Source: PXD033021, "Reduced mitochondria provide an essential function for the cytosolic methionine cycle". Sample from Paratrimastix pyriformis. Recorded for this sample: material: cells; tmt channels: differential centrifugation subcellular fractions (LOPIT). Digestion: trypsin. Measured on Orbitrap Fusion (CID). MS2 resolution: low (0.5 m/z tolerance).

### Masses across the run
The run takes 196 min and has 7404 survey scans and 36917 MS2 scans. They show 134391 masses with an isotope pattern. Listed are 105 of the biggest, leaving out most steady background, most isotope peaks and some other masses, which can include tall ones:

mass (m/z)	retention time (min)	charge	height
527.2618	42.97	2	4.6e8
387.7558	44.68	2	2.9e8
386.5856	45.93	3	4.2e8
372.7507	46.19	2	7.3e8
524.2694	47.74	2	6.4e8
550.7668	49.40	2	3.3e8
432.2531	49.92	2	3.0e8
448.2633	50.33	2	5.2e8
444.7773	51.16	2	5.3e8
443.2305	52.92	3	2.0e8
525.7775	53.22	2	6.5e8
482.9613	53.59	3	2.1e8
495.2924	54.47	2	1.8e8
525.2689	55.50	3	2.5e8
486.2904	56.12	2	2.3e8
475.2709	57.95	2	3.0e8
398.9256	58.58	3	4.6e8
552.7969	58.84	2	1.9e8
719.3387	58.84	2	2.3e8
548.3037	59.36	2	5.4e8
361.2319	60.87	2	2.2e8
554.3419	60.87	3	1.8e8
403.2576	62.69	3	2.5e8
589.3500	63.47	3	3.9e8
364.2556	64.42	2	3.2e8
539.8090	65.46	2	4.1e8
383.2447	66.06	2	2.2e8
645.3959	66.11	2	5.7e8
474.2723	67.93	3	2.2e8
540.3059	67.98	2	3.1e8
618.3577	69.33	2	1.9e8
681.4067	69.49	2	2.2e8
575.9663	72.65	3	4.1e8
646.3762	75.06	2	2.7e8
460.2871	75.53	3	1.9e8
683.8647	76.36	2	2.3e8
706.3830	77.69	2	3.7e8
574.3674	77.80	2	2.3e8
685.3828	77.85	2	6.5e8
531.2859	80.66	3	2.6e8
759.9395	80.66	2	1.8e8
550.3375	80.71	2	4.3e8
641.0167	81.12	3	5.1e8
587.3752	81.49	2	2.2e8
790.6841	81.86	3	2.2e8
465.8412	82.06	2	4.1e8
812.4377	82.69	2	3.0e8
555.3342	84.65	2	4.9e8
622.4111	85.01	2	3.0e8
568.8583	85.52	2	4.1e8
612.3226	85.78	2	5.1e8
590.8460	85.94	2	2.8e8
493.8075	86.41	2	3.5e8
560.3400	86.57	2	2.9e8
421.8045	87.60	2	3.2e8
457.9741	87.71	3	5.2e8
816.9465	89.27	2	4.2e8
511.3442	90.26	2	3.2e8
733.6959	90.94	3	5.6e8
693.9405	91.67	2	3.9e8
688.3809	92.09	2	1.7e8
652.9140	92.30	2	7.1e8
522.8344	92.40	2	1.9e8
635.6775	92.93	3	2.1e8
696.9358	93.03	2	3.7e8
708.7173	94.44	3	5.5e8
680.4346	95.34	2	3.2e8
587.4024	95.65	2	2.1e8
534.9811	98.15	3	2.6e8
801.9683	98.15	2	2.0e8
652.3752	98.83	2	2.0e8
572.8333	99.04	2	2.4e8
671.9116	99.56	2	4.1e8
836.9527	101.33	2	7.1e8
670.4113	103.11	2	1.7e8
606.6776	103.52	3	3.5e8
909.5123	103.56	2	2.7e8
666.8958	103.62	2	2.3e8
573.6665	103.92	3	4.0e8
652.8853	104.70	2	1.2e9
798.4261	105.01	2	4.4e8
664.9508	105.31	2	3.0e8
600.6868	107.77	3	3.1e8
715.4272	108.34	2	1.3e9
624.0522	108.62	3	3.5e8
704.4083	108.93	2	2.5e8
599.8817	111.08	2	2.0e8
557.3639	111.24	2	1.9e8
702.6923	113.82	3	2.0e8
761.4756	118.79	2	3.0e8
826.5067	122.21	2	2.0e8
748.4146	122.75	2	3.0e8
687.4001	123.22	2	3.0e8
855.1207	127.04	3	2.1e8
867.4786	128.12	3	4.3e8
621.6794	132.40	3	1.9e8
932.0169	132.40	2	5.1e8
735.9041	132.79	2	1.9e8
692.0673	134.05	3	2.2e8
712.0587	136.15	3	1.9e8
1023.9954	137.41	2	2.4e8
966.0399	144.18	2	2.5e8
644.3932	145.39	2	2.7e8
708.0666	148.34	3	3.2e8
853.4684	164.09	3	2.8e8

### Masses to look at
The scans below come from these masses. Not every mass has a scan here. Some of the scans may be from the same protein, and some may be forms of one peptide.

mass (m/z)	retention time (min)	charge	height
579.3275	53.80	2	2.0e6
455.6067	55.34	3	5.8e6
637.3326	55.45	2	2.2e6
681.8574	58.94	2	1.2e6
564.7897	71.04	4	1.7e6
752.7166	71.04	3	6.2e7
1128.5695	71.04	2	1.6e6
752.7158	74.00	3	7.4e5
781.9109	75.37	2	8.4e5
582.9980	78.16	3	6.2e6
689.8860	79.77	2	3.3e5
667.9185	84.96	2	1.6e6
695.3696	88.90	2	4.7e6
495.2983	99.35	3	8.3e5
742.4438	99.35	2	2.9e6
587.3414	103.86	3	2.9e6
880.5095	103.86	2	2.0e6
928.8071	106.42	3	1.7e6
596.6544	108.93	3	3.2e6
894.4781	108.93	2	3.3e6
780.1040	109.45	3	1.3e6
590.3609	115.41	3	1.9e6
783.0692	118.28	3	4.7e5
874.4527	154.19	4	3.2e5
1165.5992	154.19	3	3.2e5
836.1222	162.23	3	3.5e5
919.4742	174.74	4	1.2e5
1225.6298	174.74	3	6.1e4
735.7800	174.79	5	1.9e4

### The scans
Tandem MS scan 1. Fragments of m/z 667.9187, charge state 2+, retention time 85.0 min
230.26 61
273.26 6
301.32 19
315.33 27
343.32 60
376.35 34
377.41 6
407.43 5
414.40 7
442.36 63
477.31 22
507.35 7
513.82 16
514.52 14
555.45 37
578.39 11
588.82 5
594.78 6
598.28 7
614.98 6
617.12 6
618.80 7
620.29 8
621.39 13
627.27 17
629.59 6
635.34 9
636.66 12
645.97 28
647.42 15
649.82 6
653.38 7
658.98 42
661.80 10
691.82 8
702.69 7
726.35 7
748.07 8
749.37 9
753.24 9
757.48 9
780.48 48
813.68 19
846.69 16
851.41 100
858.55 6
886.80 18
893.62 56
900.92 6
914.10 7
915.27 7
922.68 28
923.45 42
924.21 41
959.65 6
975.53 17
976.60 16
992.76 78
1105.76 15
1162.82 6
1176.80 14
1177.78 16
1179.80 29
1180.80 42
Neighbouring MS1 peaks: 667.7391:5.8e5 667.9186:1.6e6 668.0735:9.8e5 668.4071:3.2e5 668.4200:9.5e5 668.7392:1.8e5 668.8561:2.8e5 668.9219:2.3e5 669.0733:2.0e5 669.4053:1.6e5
Top candidate: [+229.1629]-IVIDSTTK[+229.1629] - high
From: 40S ribosomal protein S17-B (PAPYR_7054, A0ABQ8UDV4)
Explained peaks:
315.33,a1
343.32,b1
376.35,y1
377.41,y1 13C
414.40,a2
442.36,b2
477.31,y2
555.45,b3
578.39,y3
647.42,y4-18
658.98,precursor-18^2+
757.48,b5
780.48,y5
858.55,b6
893.62,y6
959.65,b7
975.53,y7-17
992.76,y7

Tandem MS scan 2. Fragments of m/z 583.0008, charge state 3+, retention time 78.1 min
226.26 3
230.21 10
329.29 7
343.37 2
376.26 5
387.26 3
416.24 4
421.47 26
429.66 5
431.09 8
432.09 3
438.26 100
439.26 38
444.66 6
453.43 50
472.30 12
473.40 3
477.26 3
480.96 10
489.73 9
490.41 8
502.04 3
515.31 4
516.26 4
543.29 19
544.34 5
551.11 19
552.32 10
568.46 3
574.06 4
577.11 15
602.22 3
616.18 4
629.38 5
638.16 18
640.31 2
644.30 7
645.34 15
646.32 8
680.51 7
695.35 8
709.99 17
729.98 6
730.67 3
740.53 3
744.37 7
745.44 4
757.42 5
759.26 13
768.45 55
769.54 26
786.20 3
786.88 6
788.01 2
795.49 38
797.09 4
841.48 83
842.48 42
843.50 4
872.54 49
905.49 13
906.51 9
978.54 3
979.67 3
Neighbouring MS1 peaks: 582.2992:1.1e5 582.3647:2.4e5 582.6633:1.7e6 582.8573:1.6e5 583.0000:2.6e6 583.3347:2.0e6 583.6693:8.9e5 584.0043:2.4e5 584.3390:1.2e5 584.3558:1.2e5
Top candidate: [+229.1629]-VWEIDTQNRK[+229.1629] - fairly high
From: Cilia- and flagella-associated protein 52 (PAPYR_7297, A0ABQ8UDE3)
Explained peaks:
329.29,b1
376.26,y1
438.26,y5^2+
551.11,b7^2+
577.11,precursor-18^3+
629.38,y3-17
644.30,b3
709.99,y9^2+
872.54,b5

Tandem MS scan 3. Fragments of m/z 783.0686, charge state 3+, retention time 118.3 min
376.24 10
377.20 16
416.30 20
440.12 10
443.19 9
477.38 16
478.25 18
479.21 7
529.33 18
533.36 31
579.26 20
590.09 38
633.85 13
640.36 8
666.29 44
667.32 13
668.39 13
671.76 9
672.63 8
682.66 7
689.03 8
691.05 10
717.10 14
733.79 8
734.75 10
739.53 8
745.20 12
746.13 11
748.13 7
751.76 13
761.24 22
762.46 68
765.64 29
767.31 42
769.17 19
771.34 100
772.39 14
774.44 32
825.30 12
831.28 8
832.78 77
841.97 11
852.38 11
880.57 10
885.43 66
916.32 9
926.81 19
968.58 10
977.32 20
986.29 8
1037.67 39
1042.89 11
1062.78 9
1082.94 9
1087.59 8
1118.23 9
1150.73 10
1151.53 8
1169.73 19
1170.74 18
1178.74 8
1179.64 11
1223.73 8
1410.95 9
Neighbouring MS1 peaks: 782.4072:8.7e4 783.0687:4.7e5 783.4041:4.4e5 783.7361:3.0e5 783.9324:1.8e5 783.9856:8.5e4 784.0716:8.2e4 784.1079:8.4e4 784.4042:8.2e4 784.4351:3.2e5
Top candidate: [+229.1629]-VGGPQNPWISDSTLSTTMAR - high
From: General transcription factor TFIIB (PAPYR_5375, A0ABQ8UHY4)
Explained peaks:
377.20,y3
443.19,b3
478.25,y4
479.21,y4 13C
579.26,y5
590.09,b9^2+
640.36,a5
666.29,y6
667.32,y6 13C
691.05,b11^2+
734.75,y13^2+ or b12^2+
774.44,y14-18^2+
832.78,b14-18^2+
880.57,y8
885.43,b15^2+
986.29,b17^2+
1178.74,b9

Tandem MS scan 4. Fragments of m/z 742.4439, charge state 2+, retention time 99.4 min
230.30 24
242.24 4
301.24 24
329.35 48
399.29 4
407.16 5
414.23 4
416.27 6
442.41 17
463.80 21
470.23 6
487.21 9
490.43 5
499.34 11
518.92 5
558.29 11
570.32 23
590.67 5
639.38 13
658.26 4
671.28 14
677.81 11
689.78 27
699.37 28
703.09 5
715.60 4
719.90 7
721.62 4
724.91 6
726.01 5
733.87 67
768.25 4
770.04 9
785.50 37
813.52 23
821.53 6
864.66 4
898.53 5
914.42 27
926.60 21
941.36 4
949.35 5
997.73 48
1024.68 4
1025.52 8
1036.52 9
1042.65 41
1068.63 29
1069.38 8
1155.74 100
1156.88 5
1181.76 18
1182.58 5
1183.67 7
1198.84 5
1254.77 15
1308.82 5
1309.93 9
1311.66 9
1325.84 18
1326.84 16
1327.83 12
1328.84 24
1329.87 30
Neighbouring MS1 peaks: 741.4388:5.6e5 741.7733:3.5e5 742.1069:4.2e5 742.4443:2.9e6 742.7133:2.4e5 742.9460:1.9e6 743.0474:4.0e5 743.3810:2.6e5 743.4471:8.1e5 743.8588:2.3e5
Top candidate: [+229.1629]-VLQENLAALQR - high
From: Uncharacterized protein (PAPYR_440, A0ABQ8UXI1)
Explained peaks:
301.24,a1
329.35,b1
399.29,y3-17
414.23,a2
416.27,y3
442.41,b2
470.23,y4-17
487.21,y4
558.29,y5
570.32,b3
699.37,b4
733.87,precursor-18^2+
785.50,y7
813.52,b5
898.53,a6
914.42,y8
926.60,b6
997.73,b7
1024.68,y9-18
1025.52,y9-17
1042.65,y9
1068.63,b8
1155.74,y10
1156.88,y10 13C
1181.76,b9
1182.58,b9 13C
1309.93,b10

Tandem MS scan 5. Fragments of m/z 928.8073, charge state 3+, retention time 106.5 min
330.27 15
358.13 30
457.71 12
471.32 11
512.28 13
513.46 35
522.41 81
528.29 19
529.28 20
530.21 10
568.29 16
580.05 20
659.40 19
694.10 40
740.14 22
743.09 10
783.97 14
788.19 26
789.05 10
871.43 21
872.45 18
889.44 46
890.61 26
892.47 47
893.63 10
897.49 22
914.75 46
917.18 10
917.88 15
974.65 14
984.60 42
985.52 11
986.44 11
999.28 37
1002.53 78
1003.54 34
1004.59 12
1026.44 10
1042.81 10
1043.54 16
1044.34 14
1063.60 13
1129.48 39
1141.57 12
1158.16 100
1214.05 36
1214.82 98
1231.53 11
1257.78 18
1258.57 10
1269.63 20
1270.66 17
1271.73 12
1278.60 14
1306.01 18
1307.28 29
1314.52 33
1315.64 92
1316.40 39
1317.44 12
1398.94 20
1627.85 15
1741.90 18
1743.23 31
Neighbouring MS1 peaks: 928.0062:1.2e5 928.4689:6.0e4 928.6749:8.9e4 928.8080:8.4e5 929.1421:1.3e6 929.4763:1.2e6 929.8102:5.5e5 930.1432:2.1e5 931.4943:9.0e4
Top candidate: [+229.1629]-QLGMETLPGLEVQ[+0.9840]DEQQETRPR - fairly high
From: 40S ribosomal protein S17-B (PAPYR_7054, A0ABQ8UDV4)
Explained peaks:
330.27,a1 or b4^2+
358.13,b1
457.71,y7^2+
471.32,b2
512.28,y4-17
522.41,y8^2+
528.29,b3
529.28,y4
580.05,y9^2+
659.40,b4
694.10,y11^2+
788.19,b5
789.05,b5 13C
871.43,b14^2+ or b6-18
889.44,b6
890.61,b6 13C
897.49,y7-17
914.75,y7
999.28,y17^2+
1002.53,b7
1003.54,b7 13C
1026.44,y8-17
1043.54,y8
1063.60,y18^2+
1129.48,y19^2+
1141.57,y9-17
1214.05,y21^2+
1269.63,b10
1270.66,b10 13C
1306.01,b21^2+
1741.90,b14

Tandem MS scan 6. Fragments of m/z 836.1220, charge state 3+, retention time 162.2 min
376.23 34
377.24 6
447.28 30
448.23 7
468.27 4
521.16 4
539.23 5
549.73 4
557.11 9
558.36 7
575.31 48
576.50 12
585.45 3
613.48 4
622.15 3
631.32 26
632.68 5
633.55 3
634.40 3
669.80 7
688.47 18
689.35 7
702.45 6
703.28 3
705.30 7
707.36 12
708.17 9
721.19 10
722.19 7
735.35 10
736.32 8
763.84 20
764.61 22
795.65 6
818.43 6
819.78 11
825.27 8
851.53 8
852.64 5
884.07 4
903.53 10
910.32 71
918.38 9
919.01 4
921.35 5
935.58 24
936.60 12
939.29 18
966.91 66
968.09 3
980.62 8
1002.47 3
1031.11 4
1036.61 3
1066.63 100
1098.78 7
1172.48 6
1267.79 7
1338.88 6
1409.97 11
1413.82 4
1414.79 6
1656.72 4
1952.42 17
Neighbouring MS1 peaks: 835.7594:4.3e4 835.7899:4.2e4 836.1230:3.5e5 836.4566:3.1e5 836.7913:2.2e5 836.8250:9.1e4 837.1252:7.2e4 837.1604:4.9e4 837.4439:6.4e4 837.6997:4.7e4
Top candidate: [+229.1629]-QYTLTVTDDFLEYIQAK[+229.1629] - high
From: C2 domain-containing protein (PAPYR_7348, A0ABQ8UD42)
Explained peaks:
376.23,y1
377.24,y1 13C
447.28,y2
448.23,y2 13C
468.27,b6^2+
521.16,b2
575.31,y3
688.47,y4
689.35,y4 13C
707.36,b10^2+ or a4
735.35,b4
763.84,b11^2+
818.43,b5-18
819.78,b12-18^2+ or b12-17^2+
851.53,y5
852.64,y5 13C
910.32,b13^2+
935.58,b6
936.60,b6 13C
966.91,b14^2+
980.62,y6
1036.61,b7
1413.82,b10

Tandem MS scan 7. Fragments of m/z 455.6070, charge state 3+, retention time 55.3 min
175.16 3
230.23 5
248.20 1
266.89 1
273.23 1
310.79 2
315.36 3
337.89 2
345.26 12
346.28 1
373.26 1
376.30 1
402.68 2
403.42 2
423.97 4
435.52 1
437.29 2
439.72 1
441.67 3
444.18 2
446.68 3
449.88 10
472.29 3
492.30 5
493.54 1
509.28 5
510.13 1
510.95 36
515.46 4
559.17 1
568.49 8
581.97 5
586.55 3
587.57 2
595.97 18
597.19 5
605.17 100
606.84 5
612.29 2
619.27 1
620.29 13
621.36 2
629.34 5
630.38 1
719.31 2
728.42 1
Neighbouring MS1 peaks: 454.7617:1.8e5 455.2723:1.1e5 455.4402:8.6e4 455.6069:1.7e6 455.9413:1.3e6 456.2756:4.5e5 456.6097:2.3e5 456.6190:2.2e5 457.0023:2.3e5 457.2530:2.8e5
Top candidate: [+229.1629]-DFQVNK[+229.1629]R - high
From: 40S ribosomal protein S17-B (PAPYR_7054, A0ABQ8UDV4)
Explained peaks:
175.16,y1
345.26,b1
437.29,y5^2+
449.88,precursor-18^3+
492.30,b2
510.95,y6^2+
515.46,y2-17
595.97,b6^2+
620.29,b3
621.36,b3 13C
629.34,y3-17
630.38,y3-17 13C

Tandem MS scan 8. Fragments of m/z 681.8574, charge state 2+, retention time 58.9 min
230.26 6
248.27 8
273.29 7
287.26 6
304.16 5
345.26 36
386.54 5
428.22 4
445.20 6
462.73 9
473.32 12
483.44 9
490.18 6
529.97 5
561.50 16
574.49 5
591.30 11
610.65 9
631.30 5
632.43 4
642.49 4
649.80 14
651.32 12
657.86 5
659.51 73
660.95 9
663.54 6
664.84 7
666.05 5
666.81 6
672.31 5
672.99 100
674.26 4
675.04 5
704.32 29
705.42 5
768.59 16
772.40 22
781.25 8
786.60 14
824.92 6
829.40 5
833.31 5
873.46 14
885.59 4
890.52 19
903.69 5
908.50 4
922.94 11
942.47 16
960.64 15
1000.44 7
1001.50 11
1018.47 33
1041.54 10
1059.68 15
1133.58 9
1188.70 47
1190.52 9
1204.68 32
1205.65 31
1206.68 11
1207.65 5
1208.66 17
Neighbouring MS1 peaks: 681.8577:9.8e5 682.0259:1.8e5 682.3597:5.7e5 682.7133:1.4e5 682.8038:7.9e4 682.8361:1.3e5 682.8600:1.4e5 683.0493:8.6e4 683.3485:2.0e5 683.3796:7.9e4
Top candidate: [+229.1629]-DQGELTSVER - high
From: Phospholipase B-like (PAPYR_3919, A0ABQ8UKY2)
Explained peaks:
304.16,y2
345.26,b1
445.20,a2
473.32,b2
490.18,y4
574.49,y5-17
591.30,y5
631.30,a4
642.49,b4-17
659.51,b4
672.99,precursor-18^2+
704.32,y6
705.42,y6 13C
772.40,b5
873.46,b6
890.52,y8
942.47,b7-18
960.64,b7
1000.44,y9-18
1001.50,y9-17
1018.47,y9
1041.54,b8-18
1059.68,b8
1188.70,b9

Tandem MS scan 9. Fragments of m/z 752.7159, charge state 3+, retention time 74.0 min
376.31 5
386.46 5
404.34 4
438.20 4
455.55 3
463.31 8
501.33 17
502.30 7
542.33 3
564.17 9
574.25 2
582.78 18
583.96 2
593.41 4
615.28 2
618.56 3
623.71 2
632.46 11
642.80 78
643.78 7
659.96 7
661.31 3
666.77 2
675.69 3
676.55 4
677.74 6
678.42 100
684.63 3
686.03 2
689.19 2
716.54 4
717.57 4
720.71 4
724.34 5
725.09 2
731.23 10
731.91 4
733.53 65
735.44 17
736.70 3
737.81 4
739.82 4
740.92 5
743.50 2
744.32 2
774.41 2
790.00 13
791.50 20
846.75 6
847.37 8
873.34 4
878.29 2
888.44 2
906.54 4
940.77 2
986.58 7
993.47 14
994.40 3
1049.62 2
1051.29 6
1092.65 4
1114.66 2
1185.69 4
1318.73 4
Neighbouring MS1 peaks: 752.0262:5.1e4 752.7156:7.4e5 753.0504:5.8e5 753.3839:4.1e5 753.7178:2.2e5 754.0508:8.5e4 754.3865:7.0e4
Top candidate: [+229.1629]-RDNYC[+57.0215]PEVSDINTSK[+229.1629] - high
From: 40S ribosomal protein S17-B (PAPYR_7054, A0ABQ8UDV4)
Explained peaks:
376.31,y1
463.31,y2
501.33,b2
502.30,b2 13C
582.78,b7^2+
615.28,b3
632.46,b8^2+
659.96,y10^2+
678.42,y4
731.23,y11-18^2+ or y11-17^2+
733.53,b10^2+
790.00,b11^2+
791.50,y5
906.54,y6
993.47,y7
994.40,y7 13C
1092.65,y8
1318.73,y10

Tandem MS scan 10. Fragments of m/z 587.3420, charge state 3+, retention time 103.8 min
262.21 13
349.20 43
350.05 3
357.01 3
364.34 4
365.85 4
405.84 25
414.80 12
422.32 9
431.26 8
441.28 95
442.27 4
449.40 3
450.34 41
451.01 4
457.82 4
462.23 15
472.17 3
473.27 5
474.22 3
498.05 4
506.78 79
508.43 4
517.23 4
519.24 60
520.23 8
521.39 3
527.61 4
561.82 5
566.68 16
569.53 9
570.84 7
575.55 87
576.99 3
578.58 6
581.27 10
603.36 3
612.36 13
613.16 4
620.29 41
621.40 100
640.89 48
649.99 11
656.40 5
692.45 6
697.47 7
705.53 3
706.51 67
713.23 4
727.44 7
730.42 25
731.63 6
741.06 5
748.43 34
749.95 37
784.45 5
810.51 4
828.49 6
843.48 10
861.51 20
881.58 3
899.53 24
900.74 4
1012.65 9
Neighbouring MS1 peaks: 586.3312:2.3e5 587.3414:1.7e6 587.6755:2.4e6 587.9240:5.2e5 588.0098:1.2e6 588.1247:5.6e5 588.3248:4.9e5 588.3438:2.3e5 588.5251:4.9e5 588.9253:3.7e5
Top candidate: [+229.1629]-VVVEATALQTGISSR - high
From: C2 domain-containing protein (PAPYR_7348, A0ABQ8UD42)
Explained peaks:
262.21,y2
349.20,y3
350.05,y3 13C
414.80,b6^2+
422.32,y8-18^2+
431.26,y8^2+
441.28,b7-18^2+
450.34,b7^2+
462.23,y4
506.78,b8^2+
517.23,y10^2+
519.24,y5
520.23,y5 13C
570.84,b9^2+
581.27,precursor-18^3+
603.36,y6-17
612.36,b10-18^2+
620.29,y6
621.40,b10^2+
640.89,b11-18^2+
649.99,b11^2+
656.40,b4
697.47,b12-18^2+
706.51,b12^2+
727.44,b5
730.42,y7-18
748.43,y7
749.95,b13^2+
810.51,b6-18
828.49,b6
843.48,y8-18
861.51,y8
881.58,b7-18
899.53,b7
1012.65,b8

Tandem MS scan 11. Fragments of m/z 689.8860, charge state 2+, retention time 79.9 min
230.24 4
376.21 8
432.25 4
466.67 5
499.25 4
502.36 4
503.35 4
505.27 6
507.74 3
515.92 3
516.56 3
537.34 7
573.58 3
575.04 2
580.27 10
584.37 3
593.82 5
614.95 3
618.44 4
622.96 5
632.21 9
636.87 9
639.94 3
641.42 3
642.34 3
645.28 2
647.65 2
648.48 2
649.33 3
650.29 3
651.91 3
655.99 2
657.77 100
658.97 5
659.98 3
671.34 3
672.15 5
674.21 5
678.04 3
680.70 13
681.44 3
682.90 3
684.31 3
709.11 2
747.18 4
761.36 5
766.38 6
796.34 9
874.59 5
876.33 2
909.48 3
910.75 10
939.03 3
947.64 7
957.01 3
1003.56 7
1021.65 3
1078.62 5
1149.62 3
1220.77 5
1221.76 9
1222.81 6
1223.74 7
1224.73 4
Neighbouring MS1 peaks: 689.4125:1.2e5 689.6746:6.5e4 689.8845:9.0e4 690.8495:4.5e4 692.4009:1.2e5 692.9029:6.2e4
Top candidate: [+229.1629]-AMAEELEK[+229.1629] - high
From: C2 domain-containing protein (PAPYR_7348, A0ABQ8UD42)
Explained peaks:
376.21,y1
432.25,b2
503.35,b3
505.27,y2
618.44,y3
632.21,b4
680.70,precursor-18^2+
761.36,b5
874.59,b6
947.64,y6
1003.56,b7
1078.62,y7

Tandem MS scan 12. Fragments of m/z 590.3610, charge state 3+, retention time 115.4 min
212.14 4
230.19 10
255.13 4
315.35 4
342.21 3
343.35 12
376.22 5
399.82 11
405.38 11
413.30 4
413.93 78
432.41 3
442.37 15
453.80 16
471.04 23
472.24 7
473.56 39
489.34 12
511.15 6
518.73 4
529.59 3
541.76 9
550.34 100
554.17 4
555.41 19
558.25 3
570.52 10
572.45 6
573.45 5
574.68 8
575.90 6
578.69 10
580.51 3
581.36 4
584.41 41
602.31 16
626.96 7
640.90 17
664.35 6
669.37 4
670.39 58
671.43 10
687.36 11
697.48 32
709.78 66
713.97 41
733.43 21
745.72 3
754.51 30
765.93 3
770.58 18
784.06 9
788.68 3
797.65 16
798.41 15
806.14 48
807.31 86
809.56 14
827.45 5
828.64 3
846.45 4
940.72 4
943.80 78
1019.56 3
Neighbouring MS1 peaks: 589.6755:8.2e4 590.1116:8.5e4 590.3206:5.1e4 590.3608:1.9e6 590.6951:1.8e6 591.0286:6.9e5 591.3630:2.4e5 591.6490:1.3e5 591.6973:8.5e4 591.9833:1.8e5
Top candidate: [+229.1629]-IVLDRPLMIINSR - high
From: C2 domain-containing protein (PAPYR_7348, A0ABQ8UD42)
Explained peaks:
315.35,a1
343.35,b1
376.22,y3
413.93,b5^2+
442.37,b2
489.34,y4
550.34,y9^2+
555.41,b3
602.31,y5
640.90,b9^2+
664.35,y11^2+
670.39,b4
671.43,b4 13C
697.48,b10^2+
713.97,y12^2+
733.43,y6
754.51,b11^2+
809.56,b5-17
846.45,y7

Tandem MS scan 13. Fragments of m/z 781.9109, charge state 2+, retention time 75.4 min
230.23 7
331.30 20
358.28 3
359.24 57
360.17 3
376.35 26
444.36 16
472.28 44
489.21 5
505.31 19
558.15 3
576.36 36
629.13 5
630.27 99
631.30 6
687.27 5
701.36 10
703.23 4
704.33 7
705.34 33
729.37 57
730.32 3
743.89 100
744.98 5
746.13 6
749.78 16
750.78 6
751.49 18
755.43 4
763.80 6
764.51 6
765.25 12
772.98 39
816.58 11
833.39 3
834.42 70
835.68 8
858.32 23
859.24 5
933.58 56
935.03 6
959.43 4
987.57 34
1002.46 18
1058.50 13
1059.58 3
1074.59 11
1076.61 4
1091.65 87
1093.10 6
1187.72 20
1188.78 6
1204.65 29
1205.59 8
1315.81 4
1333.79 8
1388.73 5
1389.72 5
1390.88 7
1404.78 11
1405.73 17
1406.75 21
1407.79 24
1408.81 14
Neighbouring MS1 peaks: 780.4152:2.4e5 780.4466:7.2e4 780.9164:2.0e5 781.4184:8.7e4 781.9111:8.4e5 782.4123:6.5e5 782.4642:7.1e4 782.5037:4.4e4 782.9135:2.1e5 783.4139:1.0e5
Top candidate: no peptide assigned

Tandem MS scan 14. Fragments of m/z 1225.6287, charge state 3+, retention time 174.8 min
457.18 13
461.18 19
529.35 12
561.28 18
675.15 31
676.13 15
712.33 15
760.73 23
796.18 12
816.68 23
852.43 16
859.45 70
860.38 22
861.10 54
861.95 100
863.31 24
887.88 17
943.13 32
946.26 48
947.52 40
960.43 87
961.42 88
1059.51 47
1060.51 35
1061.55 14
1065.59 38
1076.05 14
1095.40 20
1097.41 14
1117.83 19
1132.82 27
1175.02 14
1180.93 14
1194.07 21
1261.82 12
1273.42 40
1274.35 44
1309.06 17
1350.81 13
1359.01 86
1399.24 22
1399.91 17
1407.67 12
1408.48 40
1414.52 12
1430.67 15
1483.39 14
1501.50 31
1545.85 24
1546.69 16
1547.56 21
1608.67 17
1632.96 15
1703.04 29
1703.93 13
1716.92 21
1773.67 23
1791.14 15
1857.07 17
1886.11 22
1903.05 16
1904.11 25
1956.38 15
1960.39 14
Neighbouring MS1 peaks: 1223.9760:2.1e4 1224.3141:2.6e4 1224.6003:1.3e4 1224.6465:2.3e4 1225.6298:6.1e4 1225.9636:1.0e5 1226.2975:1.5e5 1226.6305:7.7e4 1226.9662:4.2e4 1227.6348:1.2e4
Top candidate: [+229.1629]-VQALAFSPSEQMLASIGGIDDNAAVVWDVQTGR - high
From: Cilia- and flagella-associated protein 52 (PAPYR_7297, A0ABQ8UDE3)
Explained peaks:
457.18,b2
461.18,y4
675.15,y6
676.13,y6 13C
712.33,b5
859.45,b6
860.38,b6 13C
861.10,y7
943.13,b16-18^2+ or y18^2+
946.26,b7
960.43,y8
1059.51,y9
1060.51,y9 13C
1065.59,b19^2+
1180.93,b21^2+
1273.42,b23^2+ or y24^2+
1309.06,b24^2+
1407.67,b26^2+
1408.48,y27^2+
1430.67,y13
1545.85,y14
1546.69,y14 13C
1703.04,b14
1703.93,b14 13C
1903.05,b16

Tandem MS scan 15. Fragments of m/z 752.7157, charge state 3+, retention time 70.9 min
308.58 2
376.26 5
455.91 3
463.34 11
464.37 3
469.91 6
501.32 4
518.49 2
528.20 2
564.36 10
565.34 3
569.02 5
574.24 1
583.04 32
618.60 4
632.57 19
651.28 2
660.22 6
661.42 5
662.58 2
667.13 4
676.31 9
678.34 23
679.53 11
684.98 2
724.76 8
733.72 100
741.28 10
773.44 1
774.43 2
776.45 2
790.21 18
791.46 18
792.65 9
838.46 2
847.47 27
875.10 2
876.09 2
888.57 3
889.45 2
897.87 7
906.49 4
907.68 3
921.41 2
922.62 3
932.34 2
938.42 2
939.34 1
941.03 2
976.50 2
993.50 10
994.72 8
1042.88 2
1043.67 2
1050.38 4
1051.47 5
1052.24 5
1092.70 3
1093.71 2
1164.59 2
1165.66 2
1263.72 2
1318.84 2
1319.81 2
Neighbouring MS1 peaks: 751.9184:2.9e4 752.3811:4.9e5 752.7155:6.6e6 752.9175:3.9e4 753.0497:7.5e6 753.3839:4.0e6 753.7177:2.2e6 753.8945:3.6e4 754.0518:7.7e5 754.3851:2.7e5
Same precursor as scan 9, but 3 min earlier. Recurring here: that scan's b11^2+, y1, y2, y4, y5, y6, y7 and y8.
Top candidate: [+229.1629]-RDNYC[+57.0215]PEVSDINTSK[+229.1629] - high
From: 40S ribosomal protein S17-B (PAPYR_7054, A0ABQ8UDV4)
Explained peaks:
376.26,y1
463.34,y2
464.37,y2 13C
501.32,b2
564.36,y3
565.34,y3 13C
583.04,b7^2+
632.57,b8^2+
676.31,b9^2+
678.34,y4
679.53,y4 13C
724.76,b10-17^2+ or b10-18^2+
733.72,b10^2+
774.43,y5-17
790.21,b11^2+
791.46,y5
792.65,y5 13C
906.49,y6
907.68,y6 13C
921.41,b5-17
938.42,b5
939.34,b5 13C
941.03,b14^2+
976.50,y7-17
993.50,y7
1092.70,y8
1093.71,y8 13C
1164.59,b7
1165.66,b7 13C

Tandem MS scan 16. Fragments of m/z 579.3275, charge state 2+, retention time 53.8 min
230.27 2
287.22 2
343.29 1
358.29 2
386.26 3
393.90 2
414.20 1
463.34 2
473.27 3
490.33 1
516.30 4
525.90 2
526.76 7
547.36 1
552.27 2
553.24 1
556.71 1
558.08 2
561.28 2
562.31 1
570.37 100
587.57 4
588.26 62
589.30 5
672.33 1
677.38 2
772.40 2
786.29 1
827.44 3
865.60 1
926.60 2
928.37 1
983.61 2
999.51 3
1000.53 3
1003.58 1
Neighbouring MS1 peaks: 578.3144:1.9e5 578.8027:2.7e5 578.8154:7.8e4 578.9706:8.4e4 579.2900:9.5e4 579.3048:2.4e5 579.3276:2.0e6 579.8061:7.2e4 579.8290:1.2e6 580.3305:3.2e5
Top candidate: [+229.1629]-GVSDPAAVGR - high
From: Phospholipase B-like (PAPYR_3919, A0ABQ8UKY2)
Explained peaks:
287.22,b1
358.29,a2
386.26,b2
588.26,b4
589.30,b4 13C
827.44,b7

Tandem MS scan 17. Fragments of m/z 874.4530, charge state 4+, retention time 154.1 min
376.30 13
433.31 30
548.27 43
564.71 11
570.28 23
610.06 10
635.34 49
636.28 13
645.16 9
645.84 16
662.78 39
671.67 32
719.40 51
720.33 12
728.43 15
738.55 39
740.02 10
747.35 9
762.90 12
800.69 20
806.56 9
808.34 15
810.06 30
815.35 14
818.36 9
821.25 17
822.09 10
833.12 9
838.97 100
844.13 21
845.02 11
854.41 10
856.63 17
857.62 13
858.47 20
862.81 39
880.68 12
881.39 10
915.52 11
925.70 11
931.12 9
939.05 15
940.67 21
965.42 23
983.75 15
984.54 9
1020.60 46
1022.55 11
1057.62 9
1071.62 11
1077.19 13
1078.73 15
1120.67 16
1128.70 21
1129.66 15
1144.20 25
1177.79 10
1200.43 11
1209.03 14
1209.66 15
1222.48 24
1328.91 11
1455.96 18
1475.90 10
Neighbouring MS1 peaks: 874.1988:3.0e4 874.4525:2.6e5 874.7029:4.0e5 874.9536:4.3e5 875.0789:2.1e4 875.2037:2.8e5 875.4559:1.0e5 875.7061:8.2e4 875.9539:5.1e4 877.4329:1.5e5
Top candidate: [+229.1629]-IQVPNVTC[+57.0215]NSIC[+57.0215]FNPTGTAIISGWSDGK[+229.1629] - high
From: Cilia- and flagella-associated protein 52 (PAPYR_7297, A0ABQ8UDE3)
Explained peaks:
376.30,y1
433.31,y2
548.27,y3
570.28,b3
635.34,y4
636.28,y4 13C
810.06,y14^2+
821.25,y5
822.09,y5 13C
880.68,b6
939.05,b14^2+
940.67,y16^2+
965.42,y7
1020.60,y17^2+
1057.62,b17-18^2+
1077.19,y18^2+
1078.73,y8
1120.67,y19^2+
1177.79,y20^2+
1209.03,b20^2+

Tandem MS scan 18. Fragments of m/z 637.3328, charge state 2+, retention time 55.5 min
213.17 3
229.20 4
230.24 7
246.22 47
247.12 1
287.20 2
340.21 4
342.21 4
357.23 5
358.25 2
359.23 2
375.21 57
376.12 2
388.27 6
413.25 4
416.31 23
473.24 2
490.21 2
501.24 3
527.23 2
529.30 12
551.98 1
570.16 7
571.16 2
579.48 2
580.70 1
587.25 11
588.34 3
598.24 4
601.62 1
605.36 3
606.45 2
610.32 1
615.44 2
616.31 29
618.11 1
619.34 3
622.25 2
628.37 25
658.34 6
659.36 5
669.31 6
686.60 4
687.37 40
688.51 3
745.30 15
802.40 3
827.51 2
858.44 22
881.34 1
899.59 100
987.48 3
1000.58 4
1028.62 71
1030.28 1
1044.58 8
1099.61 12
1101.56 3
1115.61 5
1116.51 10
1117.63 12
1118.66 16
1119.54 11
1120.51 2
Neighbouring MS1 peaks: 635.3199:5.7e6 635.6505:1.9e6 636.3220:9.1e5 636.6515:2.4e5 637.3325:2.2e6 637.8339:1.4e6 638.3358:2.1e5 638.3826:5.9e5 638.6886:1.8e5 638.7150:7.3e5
Top candidate: [+229.1629]-GELSAPDEAR - high
From: Uncharacterized protein (PAPYR_13533, A0ABQ8U068)
Explained peaks:
229.20,y2-17
246.22,y2
287.20,b1
357.23,y3-18
375.21,y3
376.12,y3 13C
388.27,a2
416.31,b2
473.24,y4-17
490.21,y4
501.24,a3
529.30,b3
570.16,y5-17
571.16,y5-17 13C
587.25,y5
616.31,b4
628.37,precursor-18^2+
658.34,y6
669.31,b5-18
687.37,b5
688.51,b5 13C
745.30,y7
858.44,y8
899.59,b7
987.48,y9
1000.58,a8
1028.62,b8
1099.61,b9

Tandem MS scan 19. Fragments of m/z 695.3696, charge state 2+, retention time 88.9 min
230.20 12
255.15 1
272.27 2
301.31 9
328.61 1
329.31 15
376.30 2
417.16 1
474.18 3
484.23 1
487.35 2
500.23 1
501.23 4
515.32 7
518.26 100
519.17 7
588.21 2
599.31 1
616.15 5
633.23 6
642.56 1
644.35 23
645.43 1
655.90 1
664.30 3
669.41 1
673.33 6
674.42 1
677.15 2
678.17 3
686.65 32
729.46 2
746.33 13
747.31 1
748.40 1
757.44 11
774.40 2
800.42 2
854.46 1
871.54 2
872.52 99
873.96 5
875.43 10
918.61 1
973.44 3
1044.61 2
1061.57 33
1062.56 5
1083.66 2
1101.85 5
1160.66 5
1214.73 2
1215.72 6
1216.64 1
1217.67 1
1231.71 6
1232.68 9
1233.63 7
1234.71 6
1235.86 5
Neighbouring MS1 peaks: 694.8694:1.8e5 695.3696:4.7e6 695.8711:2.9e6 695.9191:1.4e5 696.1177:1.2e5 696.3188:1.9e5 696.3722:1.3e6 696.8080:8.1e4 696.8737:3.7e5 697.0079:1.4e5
Compared with scan 2, the neutral mass is about 357.26 Da lighter. The peaks in common include scan 2's b1, b3 and b5.
Top candidate: [+229.1629]-VWEIDTQNR - high
From: Cilia- and flagella-associated protein 52 (PAPYR_7297, A0ABQ8UDE3)
Explained peaks:
272.27,y2-17
301.31,a1
329.31,b1
487.35,a2
501.23,y4-17
515.32,b2
518.26,y4
519.17,y4 13C
633.23,y5
644.35,b3
645.43,b3 13C
686.65,precursor-18^2+
746.33,y6
747.31,y6 13C
757.44,b4
872.52,b5
875.43,y7
973.44,b6
1061.57,y8
1062.56,y8 13C
1215.72,b8
1216.64,b8 13C

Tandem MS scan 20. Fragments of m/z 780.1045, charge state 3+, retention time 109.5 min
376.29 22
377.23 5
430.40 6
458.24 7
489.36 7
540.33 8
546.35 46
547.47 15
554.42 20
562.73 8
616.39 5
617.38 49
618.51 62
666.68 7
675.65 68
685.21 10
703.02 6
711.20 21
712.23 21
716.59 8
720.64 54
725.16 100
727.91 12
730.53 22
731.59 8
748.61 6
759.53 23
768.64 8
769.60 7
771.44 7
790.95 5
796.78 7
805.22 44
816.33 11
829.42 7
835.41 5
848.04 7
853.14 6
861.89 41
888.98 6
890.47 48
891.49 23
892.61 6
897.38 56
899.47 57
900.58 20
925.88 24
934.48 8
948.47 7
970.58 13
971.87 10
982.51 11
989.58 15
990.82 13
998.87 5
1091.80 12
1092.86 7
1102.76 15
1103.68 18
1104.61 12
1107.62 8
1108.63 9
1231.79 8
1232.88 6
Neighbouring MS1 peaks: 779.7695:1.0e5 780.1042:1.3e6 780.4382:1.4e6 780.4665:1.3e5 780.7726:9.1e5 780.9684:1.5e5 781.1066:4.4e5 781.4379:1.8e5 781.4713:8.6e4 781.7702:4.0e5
Top candidate: [+229.1629]-LQALEDAHQNVC[+57.0215]IAGLK[+229.1629] - high
From: Kinesin-like protein (PAPYR_3105, A0ABQ8UPW0)
Explained peaks:
376.29,y1
377.23,y1 13C
489.36,y2
546.35,y3
547.47,y3 13C
554.42,b8^2+
616.39,y9^2+
617.38,y4
618.51,b9^2+
675.65,b10^2+
685.21,y10^2+
720.64,y11^2+
725.16,b11^2+
730.53,y5
731.59,y5 13C
805.22,b12^2+
861.89,b13^2+
890.47,y6
891.49,y6 13C
897.38,b14^2+
899.47,b6
900.58,b6 13C
934.48,y15^2+
970.58,b7
982.51,b16^2+
989.58,y7
1103.68,y8
1104.61,y8 13C
1107.62,b8
1231.79,y9
1232.88,y9 13C

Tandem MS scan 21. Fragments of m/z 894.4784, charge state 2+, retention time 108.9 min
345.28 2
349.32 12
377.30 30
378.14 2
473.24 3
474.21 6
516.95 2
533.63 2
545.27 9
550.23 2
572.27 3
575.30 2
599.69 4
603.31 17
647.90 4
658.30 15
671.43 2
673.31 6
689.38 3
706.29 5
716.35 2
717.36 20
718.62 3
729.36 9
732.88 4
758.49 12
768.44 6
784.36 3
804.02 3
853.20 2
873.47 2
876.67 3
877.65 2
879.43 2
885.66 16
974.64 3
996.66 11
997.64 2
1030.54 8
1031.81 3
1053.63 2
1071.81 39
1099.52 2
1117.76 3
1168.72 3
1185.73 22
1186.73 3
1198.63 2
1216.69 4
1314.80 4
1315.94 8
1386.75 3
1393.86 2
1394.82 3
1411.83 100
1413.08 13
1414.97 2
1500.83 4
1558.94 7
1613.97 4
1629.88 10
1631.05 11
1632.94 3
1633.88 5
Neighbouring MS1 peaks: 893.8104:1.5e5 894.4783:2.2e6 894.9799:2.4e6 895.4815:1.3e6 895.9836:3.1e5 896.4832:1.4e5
Top candidate: [+229.1629]-FPENPSESVVANLR - high
From: NAD P-binding protein (PAPYR_527, A0ABQ8UTU0)
Explained peaks:
349.32,a1
377.30,b1
378.14,b1 13C
473.24,y4
474.21,b2
572.27,y5
575.30,a3
603.31,b3
658.30,y12^2+
671.43,y6
689.38,a4
717.36,b4
758.49,y7
873.47,a6
885.66,precursor-18^2+
974.64,y9
1030.54,b7
1053.63,y10-18
1071.81,y10
1099.52,b8-18
1117.76,b8
1168.72,y11-17
1185.73,y11
1186.73,y11 13C
1198.63,b9-18
1216.69,b9
1314.80,y12
1315.94,b10
1386.75,b11
1393.86,y13-18
1394.82,y13-17
1411.83,y13
1500.83,b12
1613.97,b13

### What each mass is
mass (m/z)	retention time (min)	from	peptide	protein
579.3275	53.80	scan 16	[+229.1629]-GVSDPAAVGR	Phospholipase B-like (A0ABQ8UKY2)
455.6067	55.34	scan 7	[+229.1629]-DFQVNK[+229.1629]R	40S ribosomal protein S17-B (A0ABQ8UDV4)
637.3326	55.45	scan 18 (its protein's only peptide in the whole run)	[+229.1629]-GELSAPDEAR	Uncharacterized protein (A0ABQ8U068) (rests on one peptide)
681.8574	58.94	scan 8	[+229.1629]-DQGELTSVER	Phospholipase B-like (A0ABQ8UKY2)
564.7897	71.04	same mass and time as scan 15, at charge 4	[+229.1629]-RDNYC[+57.0215]PEVSDINTSK[+229.1629]	40S ribosomal protein S17-B (A0ABQ8UDV4)
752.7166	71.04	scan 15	[+229.1629]-RDNYC[+57.0215]PEVSDINTSK[+229.1629]	40S ribosomal protein S17-B (A0ABQ8UDV4)
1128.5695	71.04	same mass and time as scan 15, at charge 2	[+229.1629]-RDNYC[+57.0215]PEVSDINTSK[+229.1629]	40S ribosomal protein S17-B (A0ABQ8UDV4)
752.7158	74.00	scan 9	[+229.1629]-RDNYC[+57.0215]PEVSDINTSK[+229.1629]	40S ribosomal protein S17-B (A0ABQ8UDV4)
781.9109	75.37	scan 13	not assigned	-
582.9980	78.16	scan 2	[+229.1629]-VWEIDTQNRK[+229.1629]	Cilia- and flagella-associated protein 52 (A0ABQ8UDE3)
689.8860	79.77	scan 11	[+229.1629]-AMAEELEK[+229.1629]	C2 domain-containing protein (A0ABQ8UD42)
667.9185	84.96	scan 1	[+229.1629]-IVIDSTTK[+229.1629]	40S ribosomal protein S17-B (A0ABQ8UDV4)
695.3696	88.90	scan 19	[+229.1629]-VWEIDTQNR	Cilia- and flagella-associated protein 52 (A0ABQ8UDE3)
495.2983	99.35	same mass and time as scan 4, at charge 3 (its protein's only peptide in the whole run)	[+229.1629]-VLQENLAALQR	Uncharacterized protein (A0ABQ8UXI1) (rests on one peptide)
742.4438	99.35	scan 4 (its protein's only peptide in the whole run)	[+229.1629]-VLQENLAALQR	Uncharacterized protein (A0ABQ8UXI1) (rests on one peptide)
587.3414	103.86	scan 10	[+229.1629]-VVVEATALQTGISSR	C2 domain-containing protein (A0ABQ8UD42)
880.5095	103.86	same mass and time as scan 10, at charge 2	[+229.1629]-VVVEATALQTGISSR	C2 domain-containing protein (A0ABQ8UD42)
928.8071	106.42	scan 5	[+229.1629]-QLGMETLPGLEVQ[+0.9840]DEQQETRPR	40S ribosomal protein S17-B (A0ABQ8UDV4)
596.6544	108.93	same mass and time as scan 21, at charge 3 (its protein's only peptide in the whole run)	[+229.1629]-FPENPSESVVANLR	NAD P-binding protein (A0ABQ8UTU0) (rests on one peptide)
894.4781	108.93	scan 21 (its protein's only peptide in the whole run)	[+229.1629]-FPENPSESVVANLR	NAD P-binding protein (A0ABQ8UTU0) (rests on one peptide)
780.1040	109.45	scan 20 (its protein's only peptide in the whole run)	[+229.1629]-LQALEDAHQNVC[+57.0215]IAGLK[+229.1629]	Kinesin-like protein (A0ABQ8UPW0) (rests on one peptide)
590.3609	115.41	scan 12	[+229.1629]-IVLDRPLMIINSR	C2 domain-containing protein (A0ABQ8UD42)
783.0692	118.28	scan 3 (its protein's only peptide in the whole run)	[+229.1629]-VGGPQNPWISDSTLSTTMAR	General transcription factor TFIIB (A0ABQ8UHY4) (rests on one peptide)
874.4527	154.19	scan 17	[+229.1629]-IQVPNVTC[+57.0215]NSIC[+57.0215]FNPTGTAIISGWSDGK[+229.1629]	Cilia- and flagella-associated protein 52 (A0ABQ8UDE3)
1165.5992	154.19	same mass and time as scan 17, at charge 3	[+229.1629]-IQVPNVTC[+57.0215]NSIC[+57.0215]FNPTGTAIISGWSDGK[+229.1629]	Cilia- and flagella-associated protein 52 (A0ABQ8UDE3)
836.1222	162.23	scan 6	[+229.1629]-QYTLTVTDDFLEYIQAK[+229.1629]	C2 domain-containing protein (A0ABQ8UD42)
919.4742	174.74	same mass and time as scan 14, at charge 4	[+229.1629]-VQALAFSPSEQMLASIGGIDDNAAVVWDVQTGR	Cilia- and flagella-associated protein 52 (A0ABQ8UDE3)
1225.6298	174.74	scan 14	[+229.1629]-VQALAFSPSEQMLASIGGIDDNAAVVWDVQTGR	Cilia- and flagella-associated protein 52 (A0ABQ8UDE3)
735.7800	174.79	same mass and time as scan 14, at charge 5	[+229.1629]-VQALAFSPSEQMLASIGGIDDNAAVVWDVQTGR	Cilia- and flagella-associated protein 52 (A0ABQ8UDE3)

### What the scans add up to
- Scans 1, 5, 7, 9 and 15: 4 peptides of 40S ribosomal protein S17-B (PAPYR_7054, A0ABQ8UDV4). These scans cover residues 229-235, 283-305 and 310-331 of its 353 residues.
- Scans 2, 14, 17 and 19: 4 peptides of Cilia- and flagella-associated protein 52 (PAPYR_7297, A0ABQ8UDE3). These scans cover residues 112-144, 179-188 and 431-458 of its 788 residues.
- Scans 6, 10, 11 and 12: 4 peptides of C2 domain-containing protein (PAPYR_7348, A0ABQ8UD42). These scans cover residues 177-184, 399-413, 473-485 and 586-602 of its 815 residues.
- Scans 8 and 16: 2 peptides of Phospholipase B-like (PAPYR_3919, A0ABQ8UKY2). These scans cover residues 38-47 and 424-433 of its 518 residues.